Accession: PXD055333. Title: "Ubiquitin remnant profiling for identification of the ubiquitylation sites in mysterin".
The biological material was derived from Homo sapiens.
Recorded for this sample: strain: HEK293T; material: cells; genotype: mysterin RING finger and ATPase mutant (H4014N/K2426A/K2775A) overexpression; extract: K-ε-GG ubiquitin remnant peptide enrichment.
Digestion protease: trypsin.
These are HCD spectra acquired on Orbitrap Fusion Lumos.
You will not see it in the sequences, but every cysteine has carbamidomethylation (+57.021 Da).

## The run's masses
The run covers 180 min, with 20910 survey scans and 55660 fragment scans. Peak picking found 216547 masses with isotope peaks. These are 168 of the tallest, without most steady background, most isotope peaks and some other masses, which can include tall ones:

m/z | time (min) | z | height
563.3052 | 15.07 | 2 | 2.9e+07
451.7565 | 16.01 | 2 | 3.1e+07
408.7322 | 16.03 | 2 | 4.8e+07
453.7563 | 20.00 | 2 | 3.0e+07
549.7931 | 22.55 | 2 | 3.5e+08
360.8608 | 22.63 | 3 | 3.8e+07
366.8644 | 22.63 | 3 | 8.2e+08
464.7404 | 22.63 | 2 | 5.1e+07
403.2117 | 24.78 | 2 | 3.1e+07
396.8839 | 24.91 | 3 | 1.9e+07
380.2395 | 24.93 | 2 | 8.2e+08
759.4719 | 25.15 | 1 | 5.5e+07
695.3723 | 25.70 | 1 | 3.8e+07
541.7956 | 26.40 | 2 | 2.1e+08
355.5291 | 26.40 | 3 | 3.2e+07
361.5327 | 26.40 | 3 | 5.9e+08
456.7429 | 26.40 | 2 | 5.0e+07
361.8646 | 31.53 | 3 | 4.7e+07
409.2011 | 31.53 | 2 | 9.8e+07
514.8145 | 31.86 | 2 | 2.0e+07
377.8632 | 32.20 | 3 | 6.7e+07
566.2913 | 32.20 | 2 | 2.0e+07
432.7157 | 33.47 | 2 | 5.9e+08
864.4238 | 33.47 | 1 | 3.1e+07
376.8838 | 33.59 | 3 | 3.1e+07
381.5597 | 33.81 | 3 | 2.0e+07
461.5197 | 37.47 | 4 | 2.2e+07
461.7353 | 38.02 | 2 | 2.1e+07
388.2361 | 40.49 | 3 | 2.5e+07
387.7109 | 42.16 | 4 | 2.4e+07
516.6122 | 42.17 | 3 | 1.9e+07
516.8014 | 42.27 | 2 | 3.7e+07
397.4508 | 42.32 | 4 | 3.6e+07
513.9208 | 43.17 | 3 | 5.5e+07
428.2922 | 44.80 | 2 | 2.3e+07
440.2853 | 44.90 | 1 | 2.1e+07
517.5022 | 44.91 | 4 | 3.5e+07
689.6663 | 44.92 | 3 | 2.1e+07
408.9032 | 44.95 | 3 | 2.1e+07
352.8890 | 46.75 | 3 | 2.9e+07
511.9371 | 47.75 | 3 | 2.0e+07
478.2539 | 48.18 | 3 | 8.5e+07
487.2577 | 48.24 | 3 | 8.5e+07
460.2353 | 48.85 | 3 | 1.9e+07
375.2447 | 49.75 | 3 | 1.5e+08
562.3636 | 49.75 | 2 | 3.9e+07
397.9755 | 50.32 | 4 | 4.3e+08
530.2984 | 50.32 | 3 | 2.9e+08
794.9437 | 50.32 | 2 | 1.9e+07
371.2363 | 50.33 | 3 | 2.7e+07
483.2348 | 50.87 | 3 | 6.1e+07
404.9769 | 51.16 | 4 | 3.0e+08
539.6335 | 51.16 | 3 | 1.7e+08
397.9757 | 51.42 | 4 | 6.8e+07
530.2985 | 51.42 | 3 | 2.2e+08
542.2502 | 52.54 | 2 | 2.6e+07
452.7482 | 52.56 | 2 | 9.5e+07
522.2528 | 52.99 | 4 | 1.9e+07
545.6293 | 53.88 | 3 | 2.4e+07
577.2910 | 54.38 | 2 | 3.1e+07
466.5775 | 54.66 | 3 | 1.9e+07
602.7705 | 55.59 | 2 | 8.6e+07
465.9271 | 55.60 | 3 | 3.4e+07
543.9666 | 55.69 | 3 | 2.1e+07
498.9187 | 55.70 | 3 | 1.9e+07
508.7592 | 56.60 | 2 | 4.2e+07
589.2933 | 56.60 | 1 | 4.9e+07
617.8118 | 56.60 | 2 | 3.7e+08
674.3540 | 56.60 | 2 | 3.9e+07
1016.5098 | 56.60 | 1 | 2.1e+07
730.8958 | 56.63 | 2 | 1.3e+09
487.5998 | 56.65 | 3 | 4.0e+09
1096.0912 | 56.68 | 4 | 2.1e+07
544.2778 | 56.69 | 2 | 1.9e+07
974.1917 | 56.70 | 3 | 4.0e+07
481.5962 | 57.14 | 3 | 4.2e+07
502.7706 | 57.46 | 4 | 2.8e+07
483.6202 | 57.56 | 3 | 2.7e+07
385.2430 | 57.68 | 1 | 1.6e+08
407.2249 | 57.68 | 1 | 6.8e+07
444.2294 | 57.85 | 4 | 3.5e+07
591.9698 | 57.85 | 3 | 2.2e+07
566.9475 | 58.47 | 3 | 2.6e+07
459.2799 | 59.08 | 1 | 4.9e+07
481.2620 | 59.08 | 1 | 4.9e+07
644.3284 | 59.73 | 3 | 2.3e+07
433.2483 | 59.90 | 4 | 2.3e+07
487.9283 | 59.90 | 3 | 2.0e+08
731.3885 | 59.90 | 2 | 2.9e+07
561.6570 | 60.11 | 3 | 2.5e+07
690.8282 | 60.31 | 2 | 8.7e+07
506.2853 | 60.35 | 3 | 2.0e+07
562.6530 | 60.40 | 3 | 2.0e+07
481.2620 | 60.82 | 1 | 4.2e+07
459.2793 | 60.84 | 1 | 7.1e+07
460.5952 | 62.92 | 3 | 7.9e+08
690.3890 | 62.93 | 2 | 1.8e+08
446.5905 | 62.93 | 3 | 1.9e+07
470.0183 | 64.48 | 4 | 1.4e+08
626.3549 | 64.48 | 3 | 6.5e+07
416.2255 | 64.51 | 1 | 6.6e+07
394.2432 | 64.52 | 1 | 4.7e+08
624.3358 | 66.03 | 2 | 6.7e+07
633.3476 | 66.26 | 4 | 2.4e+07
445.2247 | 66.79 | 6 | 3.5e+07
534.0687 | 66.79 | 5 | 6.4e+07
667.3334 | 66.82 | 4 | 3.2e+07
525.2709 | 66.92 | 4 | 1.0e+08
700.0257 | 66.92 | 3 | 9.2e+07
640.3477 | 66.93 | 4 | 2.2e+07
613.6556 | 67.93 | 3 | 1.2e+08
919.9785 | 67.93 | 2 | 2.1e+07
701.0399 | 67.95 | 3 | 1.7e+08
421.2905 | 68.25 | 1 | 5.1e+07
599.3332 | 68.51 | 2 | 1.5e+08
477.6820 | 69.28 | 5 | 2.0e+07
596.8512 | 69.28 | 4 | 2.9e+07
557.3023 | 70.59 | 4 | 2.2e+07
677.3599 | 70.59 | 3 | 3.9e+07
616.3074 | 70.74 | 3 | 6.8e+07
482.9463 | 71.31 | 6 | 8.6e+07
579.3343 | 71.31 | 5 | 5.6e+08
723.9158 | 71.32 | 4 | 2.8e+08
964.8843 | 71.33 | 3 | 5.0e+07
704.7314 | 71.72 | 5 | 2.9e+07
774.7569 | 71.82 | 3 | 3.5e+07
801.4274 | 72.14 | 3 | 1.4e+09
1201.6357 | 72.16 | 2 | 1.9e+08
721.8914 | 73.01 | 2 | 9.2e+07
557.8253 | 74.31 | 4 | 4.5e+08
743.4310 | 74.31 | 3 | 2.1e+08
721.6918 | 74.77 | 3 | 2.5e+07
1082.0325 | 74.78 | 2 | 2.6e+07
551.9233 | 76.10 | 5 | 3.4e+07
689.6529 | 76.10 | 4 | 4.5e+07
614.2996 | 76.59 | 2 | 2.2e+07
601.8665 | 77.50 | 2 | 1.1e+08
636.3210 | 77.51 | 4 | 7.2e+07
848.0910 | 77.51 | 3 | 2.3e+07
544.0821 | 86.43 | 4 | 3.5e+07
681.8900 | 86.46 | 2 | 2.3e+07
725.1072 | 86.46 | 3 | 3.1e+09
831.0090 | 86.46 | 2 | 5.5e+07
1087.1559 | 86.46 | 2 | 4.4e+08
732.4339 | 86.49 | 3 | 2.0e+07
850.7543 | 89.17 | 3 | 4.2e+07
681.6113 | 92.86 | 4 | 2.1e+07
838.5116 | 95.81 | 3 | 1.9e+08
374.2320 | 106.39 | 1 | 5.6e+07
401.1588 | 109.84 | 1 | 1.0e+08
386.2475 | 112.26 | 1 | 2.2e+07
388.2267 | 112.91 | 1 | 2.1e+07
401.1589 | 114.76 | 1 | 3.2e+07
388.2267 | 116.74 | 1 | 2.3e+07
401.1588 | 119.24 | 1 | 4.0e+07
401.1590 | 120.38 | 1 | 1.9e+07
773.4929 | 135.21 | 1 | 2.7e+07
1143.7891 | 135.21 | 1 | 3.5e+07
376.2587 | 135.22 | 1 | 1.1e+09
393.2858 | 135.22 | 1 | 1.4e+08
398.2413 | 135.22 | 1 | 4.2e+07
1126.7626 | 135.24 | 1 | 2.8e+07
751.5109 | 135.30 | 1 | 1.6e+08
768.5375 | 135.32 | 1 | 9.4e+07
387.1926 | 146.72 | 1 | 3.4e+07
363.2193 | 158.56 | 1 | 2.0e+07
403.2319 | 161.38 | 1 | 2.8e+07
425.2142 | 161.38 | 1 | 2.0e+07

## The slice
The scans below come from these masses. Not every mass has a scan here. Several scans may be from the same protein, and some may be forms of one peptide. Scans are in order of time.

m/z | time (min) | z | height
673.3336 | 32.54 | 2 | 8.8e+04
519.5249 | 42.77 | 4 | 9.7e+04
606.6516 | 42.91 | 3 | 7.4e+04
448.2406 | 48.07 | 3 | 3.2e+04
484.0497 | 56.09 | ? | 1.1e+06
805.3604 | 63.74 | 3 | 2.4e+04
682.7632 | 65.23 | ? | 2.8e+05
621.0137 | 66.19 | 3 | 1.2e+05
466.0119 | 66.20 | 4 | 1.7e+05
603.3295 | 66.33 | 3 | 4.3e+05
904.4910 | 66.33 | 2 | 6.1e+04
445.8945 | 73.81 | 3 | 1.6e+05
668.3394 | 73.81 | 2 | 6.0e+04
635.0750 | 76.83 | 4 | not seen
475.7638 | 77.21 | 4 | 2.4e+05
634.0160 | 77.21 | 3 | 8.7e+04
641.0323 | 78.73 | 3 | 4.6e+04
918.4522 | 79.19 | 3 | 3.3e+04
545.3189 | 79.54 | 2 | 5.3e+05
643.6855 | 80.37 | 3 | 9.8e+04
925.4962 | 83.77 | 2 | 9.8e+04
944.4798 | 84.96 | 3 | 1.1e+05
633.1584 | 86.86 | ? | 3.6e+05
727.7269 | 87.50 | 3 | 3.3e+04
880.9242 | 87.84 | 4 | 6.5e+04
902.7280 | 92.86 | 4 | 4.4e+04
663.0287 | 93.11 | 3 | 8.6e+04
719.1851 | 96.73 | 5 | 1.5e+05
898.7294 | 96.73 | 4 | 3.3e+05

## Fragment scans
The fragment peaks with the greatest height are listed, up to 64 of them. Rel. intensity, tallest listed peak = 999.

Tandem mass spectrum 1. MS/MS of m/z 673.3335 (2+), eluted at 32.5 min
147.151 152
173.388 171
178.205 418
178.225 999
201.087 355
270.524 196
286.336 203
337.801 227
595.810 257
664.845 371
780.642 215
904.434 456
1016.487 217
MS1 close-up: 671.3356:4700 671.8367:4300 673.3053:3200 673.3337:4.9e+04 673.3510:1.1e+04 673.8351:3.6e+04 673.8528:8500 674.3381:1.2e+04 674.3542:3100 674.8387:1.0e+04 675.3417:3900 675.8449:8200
Ions assigned: y6 at 904.43, b2 at 201.09
Assignment: EALQEK[GG]EEQK (confidence 0.50); or EALQEKEEQK[GG] (confidence 0.05)

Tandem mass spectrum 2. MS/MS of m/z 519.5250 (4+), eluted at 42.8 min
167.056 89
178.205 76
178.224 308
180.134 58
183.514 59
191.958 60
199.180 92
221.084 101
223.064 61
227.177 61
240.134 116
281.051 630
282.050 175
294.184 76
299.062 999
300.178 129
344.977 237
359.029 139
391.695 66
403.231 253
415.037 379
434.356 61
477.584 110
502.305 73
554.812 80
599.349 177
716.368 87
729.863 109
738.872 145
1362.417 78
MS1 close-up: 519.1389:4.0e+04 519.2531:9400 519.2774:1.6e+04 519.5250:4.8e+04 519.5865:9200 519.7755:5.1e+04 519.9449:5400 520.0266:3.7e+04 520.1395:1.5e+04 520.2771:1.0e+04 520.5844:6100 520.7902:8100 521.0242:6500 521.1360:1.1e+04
Ions assigned: y4 at 403.23, y5 at 502.31, y6 at 599.35, y6^2 at 300.18, b12^2 at 738.87, b2-H2O at 240.13, b12-H2O^2 at 729.86
Assignment: EKIESEKGK[GG]DAFPVAGQK (confidence 0.25); or EKIESEK[GG]GKDAFPVAGQK (confidence 0.25); or EK[GG]IESEKGKDAFPVAGQK (confidence 0.05)

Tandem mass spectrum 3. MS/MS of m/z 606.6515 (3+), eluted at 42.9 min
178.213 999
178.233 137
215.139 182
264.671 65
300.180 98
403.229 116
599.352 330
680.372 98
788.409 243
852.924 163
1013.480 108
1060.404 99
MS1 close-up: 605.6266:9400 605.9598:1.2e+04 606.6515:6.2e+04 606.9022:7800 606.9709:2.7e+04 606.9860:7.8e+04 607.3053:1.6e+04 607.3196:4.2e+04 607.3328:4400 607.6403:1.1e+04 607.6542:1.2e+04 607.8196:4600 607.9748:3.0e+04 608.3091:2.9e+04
Ions assigned: y4 at 403.23, y6 at 599.35, y6^2 at 300.18, y12^2 at 680.37, y14^2 at 788.41, y15^2 at 852.92, a2 at 215.14
Assignment: IESEK[GG]GKDAFPVAGQK (confidence 0.55); or IESEKGK[GG]DAFPVAGQK (confidence 0.35)

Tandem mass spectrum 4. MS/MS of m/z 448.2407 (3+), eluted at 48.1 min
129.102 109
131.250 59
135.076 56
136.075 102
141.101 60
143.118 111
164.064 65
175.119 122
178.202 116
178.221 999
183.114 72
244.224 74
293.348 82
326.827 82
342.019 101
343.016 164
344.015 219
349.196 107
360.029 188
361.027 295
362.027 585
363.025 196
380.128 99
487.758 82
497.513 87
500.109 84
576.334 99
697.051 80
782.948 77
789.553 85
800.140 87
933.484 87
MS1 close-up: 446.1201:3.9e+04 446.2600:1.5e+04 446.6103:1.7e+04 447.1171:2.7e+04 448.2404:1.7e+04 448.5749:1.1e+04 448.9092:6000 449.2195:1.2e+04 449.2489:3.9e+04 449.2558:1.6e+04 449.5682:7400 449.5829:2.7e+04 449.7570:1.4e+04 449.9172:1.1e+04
Ions assigned: none
Assignment: no confident match

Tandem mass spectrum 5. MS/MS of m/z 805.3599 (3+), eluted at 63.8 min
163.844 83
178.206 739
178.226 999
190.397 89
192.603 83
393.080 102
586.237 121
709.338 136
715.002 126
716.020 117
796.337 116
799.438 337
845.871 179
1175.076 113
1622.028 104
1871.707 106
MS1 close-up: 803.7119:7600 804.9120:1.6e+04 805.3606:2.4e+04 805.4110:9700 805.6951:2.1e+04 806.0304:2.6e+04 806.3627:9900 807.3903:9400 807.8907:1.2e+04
Ions assigned: y10^2 at 586.24, y14^2 at 796.34, y15^2 at 845.87, y18^3 at 715.00
Assignment: [Gln->pyro-Glu]-QCPLK[GG]VSYGIGDEEHDQEGR (confidence 0.60)

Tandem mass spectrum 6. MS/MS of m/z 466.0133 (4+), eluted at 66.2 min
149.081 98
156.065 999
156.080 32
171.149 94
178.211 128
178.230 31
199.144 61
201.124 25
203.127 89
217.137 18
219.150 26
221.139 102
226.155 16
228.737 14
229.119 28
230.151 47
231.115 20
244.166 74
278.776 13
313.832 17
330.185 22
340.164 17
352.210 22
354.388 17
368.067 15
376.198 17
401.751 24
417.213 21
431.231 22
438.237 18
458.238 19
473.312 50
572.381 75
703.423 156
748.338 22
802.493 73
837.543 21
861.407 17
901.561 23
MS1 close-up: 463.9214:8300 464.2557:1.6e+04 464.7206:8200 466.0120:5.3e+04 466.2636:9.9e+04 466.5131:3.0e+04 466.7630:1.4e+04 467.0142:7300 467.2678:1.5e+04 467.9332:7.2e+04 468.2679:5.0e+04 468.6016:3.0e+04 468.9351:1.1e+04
Ions assigned: y2 at 244.17, y4 at 473.31, y5 at 572.38, y6 at 703.42, y6^2 at 352.21, y7 at 802.49, y7^2 at 401.75, y8 at 901.56, b2 at 229.12, b6 at 861.41, y2-H2O at 226.16, a2 at 201.12, int(VVM) at 330.19
Assignment: IDEK[GG]NFVVVMVTKPK (confidence 0.99)

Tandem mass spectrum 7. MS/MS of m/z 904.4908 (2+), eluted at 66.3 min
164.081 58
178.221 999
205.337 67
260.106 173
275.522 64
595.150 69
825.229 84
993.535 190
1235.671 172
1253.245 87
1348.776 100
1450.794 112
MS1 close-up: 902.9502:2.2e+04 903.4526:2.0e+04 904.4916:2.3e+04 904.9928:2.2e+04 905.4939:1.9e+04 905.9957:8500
Ions assigned: y8 at 993.54, y9 at 1235.67, y10 at 1348.78, b2 at 260.11
Assignment: MQVTLK[GG]TLQQQTFK (confidence 0.90)

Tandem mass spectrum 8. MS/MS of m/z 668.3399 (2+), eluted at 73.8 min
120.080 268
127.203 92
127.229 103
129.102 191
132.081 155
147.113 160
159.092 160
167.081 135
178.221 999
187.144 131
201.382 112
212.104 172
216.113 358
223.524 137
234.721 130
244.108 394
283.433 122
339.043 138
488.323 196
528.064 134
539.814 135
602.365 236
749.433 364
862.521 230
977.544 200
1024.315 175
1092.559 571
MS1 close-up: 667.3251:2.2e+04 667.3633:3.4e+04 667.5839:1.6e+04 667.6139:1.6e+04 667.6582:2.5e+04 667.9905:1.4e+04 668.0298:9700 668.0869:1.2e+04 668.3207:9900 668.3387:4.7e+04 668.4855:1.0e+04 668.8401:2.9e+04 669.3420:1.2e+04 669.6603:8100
Ions assigned: y1 at 147.11, y3 at 488.32, y4 at 602.37, y5 at 749.43, y6 at 862.52, y7 at 977.54, y8 at 1092.56, b2 at 244.11, y1-H2O at 129.10, a2 at 216.11, immonium F at 120.08, immonium W at 159.09
Assignment: GWDDLFNK[GG]VK (confidence 0.99)

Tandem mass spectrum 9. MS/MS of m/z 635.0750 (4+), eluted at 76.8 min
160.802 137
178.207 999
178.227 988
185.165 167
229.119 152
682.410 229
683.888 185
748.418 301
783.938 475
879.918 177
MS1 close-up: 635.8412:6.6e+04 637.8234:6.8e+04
Ions assigned: y6 at 682.41, y11^2 at 683.89, y12^2 at 748.42, y13^2 at 783.94
Assignment: QDLPNAM[Oxidation]NAAEITDK[GG]LGLHSLR (confidence 0.60)

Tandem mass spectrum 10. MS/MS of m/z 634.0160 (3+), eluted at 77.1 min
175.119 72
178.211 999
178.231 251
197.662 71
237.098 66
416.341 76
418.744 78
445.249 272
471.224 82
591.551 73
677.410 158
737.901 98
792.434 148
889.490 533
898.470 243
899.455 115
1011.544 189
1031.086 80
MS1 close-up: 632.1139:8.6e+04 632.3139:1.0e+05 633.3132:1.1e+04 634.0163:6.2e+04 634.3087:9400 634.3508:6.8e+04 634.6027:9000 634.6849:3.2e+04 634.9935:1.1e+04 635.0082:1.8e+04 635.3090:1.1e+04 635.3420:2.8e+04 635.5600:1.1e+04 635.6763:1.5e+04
Ions assigned: y1 at 175.12, y4 at 677.41, y5 at 792.43, y6 at 889.49, y6^2 at 445.25, b8 at 898.47, b9 at 1011.54, int(PPFE) at 471.22
Assignment: GIEKPPFELPDFIK[GG]R (confidence 0.90)

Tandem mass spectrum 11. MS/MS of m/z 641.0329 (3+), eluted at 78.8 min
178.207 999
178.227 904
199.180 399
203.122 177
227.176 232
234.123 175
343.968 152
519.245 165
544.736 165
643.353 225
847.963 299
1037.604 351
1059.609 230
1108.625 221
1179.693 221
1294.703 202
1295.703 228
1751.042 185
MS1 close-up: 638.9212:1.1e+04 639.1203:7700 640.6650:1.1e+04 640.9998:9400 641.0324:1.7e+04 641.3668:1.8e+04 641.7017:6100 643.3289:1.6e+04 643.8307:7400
Ions assigned: y8 at 1037.60, y9 at 1108.63, y11 at 1294.70, y15^2 at 847.96, b2 at 227.18, a2 at 199.18, y11 isotope at 1295.70
Assignment: ILMVGLDAAGK[GG]TTILYK (confidence 0.85)

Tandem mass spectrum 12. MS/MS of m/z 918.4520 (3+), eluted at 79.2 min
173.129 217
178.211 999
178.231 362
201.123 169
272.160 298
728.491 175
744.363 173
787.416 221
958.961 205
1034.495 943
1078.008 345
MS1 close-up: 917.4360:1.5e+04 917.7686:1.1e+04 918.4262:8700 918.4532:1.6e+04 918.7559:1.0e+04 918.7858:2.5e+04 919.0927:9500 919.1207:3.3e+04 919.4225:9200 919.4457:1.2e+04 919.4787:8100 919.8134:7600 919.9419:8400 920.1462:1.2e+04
Ions assigned: y18^2 at 1034.50, y19^2 at 1078.01, b2 at 201.12, b3 at 272.16, a2 at 173.13
Assignment: SLAIDVSPGFDASQLSSECK[GG]ATLSR (confidence 0.60)

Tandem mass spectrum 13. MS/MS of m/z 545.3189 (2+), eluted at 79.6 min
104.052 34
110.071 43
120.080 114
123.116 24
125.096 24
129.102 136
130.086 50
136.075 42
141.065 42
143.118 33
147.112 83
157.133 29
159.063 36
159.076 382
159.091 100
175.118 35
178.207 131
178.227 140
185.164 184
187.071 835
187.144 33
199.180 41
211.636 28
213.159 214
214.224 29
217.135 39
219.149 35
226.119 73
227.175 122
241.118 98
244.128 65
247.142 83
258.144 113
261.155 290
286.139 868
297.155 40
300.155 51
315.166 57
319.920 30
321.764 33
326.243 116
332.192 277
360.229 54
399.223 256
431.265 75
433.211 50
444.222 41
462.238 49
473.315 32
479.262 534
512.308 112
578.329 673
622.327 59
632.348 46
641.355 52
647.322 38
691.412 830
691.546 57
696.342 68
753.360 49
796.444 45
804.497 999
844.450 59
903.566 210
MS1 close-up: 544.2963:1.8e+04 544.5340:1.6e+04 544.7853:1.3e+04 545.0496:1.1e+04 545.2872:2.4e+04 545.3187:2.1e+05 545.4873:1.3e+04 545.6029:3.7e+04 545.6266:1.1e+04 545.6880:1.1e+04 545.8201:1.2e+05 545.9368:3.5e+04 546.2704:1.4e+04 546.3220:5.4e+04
Ions assigned: y1 at 147.11, y2 at 261.16, y3 at 332.19, y4 at 479.26, y5 at 578.33, y6 at 691.41, y7 at 804.50, y8 at 903.57, b2 at 187.07, b3 at 286.14, b4 at 399.22, b5 at 512.31, y1-H2O at 129.10, y1-NH3 at 130.09, y2-NH3 at 244.13, y3-NH3 at 315.17, y4-NH3 at 462.24, a2 at 159.08, a3 at 258.14, int(VL-CO) at 185.16, int(LL-CO) at 199.18, int(VL) at 213.16, int(VF-CO) at 219.15, int(LL) at 227.18, int(VF) at 247.14, int(VLL) at 326.24, int(LVF) at 360.23, int(LVFA) at 431.27, immonium F at 120.08
Assignment: DAVLLVFANK (confidence 0.99)

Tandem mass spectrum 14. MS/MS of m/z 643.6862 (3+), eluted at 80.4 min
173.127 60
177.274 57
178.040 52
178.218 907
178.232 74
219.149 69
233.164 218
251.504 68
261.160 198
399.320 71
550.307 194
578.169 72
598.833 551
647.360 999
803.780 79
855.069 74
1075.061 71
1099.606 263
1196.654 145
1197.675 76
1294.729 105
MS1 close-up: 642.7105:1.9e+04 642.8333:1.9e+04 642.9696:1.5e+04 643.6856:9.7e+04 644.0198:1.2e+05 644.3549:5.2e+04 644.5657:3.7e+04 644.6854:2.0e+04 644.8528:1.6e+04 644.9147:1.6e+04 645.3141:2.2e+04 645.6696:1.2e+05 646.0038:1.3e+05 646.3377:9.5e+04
Ions assigned: y9 at 1099.61, y9^2 at 550.31, y10 at 1196.65, y10^2 at 598.83, y11^2 at 647.36, b2 at 261.16, a2 at 233.16
Assignment: IFVFEPPPGVK[GG]ANMLR (confidence 0.90)

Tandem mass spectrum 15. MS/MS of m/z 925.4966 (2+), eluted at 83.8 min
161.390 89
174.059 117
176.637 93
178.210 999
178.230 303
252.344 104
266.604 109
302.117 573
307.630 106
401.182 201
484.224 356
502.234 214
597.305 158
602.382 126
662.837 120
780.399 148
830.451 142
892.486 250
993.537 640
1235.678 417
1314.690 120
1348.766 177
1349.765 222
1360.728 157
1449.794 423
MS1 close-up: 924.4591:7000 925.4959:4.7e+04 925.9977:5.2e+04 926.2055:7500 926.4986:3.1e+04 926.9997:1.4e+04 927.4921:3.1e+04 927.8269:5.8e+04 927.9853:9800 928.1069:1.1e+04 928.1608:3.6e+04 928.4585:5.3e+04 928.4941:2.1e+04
Compared with scan 7, this peptide measures about 42.01 Da heavier. Shared peaks include that scan's y8, y9 and y10. Moved by the same mass: that scan's b2 to 302.12.
Ions assigned: y7 at 892.49, y8 at 993.54, y9 at 1235.68, y10 at 1348.77, y11 at 1449.79, b1 at 174.06, b2 at 302.12, b3 at 401.18, b4 at 502.23, y13-NH3^2 at 830.45, b4-H2O at 484.22, b5-H2O at 597.31, y10 isotope at 1349.77
Assignment: [Acetyl]-MQVTLK[GG]TLQQQTFK (confidence 0.99)

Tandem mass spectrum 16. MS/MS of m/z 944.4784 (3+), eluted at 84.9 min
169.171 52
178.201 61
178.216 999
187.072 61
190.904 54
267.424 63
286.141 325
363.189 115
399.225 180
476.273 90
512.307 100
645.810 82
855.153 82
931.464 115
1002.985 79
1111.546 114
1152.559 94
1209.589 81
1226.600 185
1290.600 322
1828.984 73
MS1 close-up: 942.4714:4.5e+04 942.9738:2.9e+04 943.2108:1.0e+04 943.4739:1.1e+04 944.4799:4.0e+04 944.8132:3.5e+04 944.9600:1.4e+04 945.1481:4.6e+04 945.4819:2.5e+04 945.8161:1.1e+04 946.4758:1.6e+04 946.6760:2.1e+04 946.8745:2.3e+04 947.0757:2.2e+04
Compared with scan 13, this peptide measures about 1741.79 Da heavier. Shared peaks include scan 13's b2, b3, b4 and b5.
Ions assigned: y3 at 363.19, y4 at 476.27, y12 at 1290.60, y12^2 at 645.81, b2 at 187.07, b3 at 286.14, b4 at 399.23, b5 at 512.31, y12-CH4SO at 1226.60
Assignment: DAVLLVFANK[GG]QDLPNAM[Oxidation]NAAEITDK (confidence 0.90)

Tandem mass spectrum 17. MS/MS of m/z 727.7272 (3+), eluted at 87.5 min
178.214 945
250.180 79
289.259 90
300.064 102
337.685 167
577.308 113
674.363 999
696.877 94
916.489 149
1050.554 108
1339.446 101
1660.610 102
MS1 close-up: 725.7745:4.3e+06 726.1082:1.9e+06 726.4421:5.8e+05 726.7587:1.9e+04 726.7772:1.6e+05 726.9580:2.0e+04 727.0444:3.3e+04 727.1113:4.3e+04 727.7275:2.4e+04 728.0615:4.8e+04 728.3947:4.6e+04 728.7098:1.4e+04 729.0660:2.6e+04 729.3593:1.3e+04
Ions assigned: y5 at 577.31, y6 at 674.36, y6^2 at 337.69, y8 at 916.49
Assignment: YTIK[GG]VLFASQEIPASPFR (confidence 0.60)

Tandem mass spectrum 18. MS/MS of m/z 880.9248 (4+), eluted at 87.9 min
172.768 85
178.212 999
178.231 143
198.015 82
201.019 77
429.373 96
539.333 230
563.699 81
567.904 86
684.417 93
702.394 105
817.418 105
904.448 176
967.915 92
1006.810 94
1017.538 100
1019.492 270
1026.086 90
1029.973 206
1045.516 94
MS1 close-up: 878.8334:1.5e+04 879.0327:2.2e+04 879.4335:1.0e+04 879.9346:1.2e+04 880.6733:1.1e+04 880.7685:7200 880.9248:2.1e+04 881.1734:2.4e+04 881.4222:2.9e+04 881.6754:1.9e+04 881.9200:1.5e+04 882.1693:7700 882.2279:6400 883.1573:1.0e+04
Ions assigned: none
Assignment: no peptide assigned

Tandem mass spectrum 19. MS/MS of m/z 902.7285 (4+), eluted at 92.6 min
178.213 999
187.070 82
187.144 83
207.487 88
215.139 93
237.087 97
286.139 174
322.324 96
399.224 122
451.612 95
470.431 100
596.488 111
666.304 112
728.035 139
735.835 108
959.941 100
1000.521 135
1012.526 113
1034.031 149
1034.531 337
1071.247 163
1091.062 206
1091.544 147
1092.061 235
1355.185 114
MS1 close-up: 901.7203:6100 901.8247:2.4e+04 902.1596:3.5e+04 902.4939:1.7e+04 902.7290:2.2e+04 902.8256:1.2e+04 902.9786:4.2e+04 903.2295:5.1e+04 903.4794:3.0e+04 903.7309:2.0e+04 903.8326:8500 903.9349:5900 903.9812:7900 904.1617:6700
Ions assigned: y19^2 at 1034.03, b2 at 187.07, b3 at 286.14, b4 at 399.22, b18-NH3^2 at 1034.53
Assignment: DAVLLVFANK[GG]QDLPNAM[Oxidation]NAAEITDKLGLHSLR (confidence 0.30); or DAVLLVFANKQDLPNAM[Oxidation]NAAEITDK[GG]LGLHSLR (confidence 0.30)

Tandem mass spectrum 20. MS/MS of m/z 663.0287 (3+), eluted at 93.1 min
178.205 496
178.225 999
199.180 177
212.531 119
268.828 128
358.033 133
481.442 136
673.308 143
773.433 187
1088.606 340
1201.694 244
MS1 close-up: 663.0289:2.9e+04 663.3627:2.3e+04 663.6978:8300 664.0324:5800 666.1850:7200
Ions assigned: y5 at 773.43, y8 at 1088.61, y9 at 1201.69, b6 at 673.31, a2 at 199.18
Assignment: ILDDDTIITTLENLK[GG]R (confidence 0.90)

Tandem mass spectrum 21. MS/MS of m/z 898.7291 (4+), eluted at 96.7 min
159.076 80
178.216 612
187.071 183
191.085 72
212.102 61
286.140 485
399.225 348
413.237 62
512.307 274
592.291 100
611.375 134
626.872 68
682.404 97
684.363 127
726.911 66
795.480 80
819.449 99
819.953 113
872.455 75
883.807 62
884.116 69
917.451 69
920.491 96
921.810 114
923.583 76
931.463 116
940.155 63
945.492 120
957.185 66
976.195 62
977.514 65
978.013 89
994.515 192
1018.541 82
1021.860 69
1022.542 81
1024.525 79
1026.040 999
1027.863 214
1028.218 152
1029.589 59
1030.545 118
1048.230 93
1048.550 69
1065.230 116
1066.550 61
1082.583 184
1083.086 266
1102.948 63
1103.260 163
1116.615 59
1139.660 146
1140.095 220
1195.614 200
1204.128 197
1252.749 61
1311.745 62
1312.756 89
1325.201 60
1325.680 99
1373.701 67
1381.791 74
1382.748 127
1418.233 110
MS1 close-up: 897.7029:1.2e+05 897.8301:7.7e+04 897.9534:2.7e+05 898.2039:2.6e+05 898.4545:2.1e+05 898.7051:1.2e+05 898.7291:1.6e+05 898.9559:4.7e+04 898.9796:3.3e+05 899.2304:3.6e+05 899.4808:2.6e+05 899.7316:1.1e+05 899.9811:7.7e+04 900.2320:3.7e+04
Relative to scan 16, this peptide measures about 760.47 Da heavier. Recurring here: scan 16's b2, b3, b4 and b5. Shifted by that mass, divided by the ion's charge: scan 16's y12^2 to 1026.04 (y19^2 here).
Ions assigned: y6 at 682.40, y7 at 795.48, y8 at 923.58, y10 at 1139.66, y11 at 1252.75, y11^2 at 626.87, y12 at 1381.79, y13^2 at 726.91, y15^2 at 819.45, y17^2 at 920.49, y18^2 at 977.51, y19^2 at 1026.04, y19^3 at 684.36, y20^2 at 1082.58, y21^2 at 1140.10, y22^2 at 1204.13, y23^2 at 1325.20, y23^3 at 883.81, y24^3 at 921.81, y25^3 at 945.49, y26^3 at 994.52, y28^3 at 1065.23, b2 at 187.07, b3 at 286.14, b4 at 399.23, b5 at 512.31, b6 at 611.38, b14^2 at 819.95, b17^2 at 978.01, y22-NH3^2 at 1195.61, y24-NH3^2 at 1373.70, a2 at 159.08, int(PN) at 212.10, y20^2 isotope at 1083.09
Assignment: DAVLLVFANK[GG]QDLPNAMNAAEITDKLGLHSLR (confidence 0.99)

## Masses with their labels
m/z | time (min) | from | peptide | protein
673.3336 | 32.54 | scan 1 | EALQEK[GG]EEQK (uncertain) | SF3B2, if the peptide is right
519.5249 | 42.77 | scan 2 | EKIESEKGK[GG]DAFPVAGQK (only a guess) | RAD23B, if the peptide is right
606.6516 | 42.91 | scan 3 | IESEK[GG]GKDAFPVAGQK (site uncertain) | RAD23B
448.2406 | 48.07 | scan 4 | no label | -
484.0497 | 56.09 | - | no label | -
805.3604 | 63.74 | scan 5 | [Gln->pyro-Glu]-QCPLK[GG]VSYGIGDEEHDQEGR (uncertain) | APEX1, if the peptide is right
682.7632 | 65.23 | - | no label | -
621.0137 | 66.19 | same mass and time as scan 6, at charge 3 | IDEK[GG]NFVVVMVTKPK | RAD23B
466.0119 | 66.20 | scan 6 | IDEK[GG]NFVVVMVTKPK | RAD23B
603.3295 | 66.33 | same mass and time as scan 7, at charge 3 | MQVTLK[GG]TLQQQTFK | RAD23B
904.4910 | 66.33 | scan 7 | MQVTLK[GG]TLQQQTFK | RAD23B
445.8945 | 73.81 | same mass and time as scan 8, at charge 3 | GWDDLFNK[GG]VK | DYNC1H1
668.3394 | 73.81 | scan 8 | GWDDLFNK[GG]VK | DYNC1H1
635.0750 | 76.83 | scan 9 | QDLPNAM[Oxidation]NAAEITDK[GG]LGLHSLR (uncertain) | ARF1 (or a close relative), if the peptide is right
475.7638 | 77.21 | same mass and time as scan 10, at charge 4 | GIEKPPFELPDFIK[GG]R | SF3B2
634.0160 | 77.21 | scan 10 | GIEKPPFELPDFIK[GG]R | SF3B2
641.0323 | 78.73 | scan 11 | ILMVGLDAAGK[GG]TTILYK | ARF1 (or a close relative)
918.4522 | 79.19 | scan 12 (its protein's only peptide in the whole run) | SLAIDVSPGFDASQLSSECK[GG]ATLSR (uncertain) | FBXL18, if the peptide is right (rests on one peptide)
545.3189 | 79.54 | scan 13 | DAVLLVFANK | ARF1 (or a close relative)
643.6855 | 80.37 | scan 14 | IFVFEPPPGVK[GG]ANMLR | DYNC1H1
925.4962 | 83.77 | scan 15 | [Acetyl]-MQVTLK[GG]TLQQQTFK | RAD23B
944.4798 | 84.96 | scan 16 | DAVLLVFANK[GG]QDLPNAM[Oxidation]NAAEITDK | ARF1 (or a close relative)
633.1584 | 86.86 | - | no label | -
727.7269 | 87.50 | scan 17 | YTIK[GG]VLFASQEIPASPFR (uncertain) | FLNB, if the peptide is right
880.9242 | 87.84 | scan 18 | no label | -
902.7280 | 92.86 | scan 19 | DAVLLVFANK[GG]QDLPNAM[Oxidation]NAAEITDKLGLHSLR (only a guess) | ARF1 (or a close relative), if the peptide is right
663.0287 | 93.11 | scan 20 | ILDDDTIITTLENLK[GG]R | DYNC1H1
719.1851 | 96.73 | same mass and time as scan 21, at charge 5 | DAVLLVFANK[GG]QDLPNAMNAAEITDKLGLHSLR | ARF1 (or a close relative)
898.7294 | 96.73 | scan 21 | DAVLLVFANK[GG]QDLPNAMNAAEITDKLGLHSLR | ARF1 (or a close relative)

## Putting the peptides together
- Scans 3, 6, 7 and 15: 3 peptides of UV excision repair protein RAD23 homolog B (RAD23B, P54727). These scans cover residues 1-14, 30-45 and 64-78 of its 409 residues. Scan 2 may belong here too.
- Scans 8, 14 and 20: 3 peptides of Cytoplasmic dynein 1 heavy chain 1 (DYNC1H1, Q14204). These scans cover residues 1489-1498, 3760-3775 and 4144-4159 of its 4646 residues.
- Scans 11, 13, 16 and 21: 4 peptides of ADP-ribosylation factor 1 (ARF1, P84077). These scans cover residues 20-36 and 118-149 of its 181 residues. Each could also come from a close relative. Scans 9 and 19 may belong here too.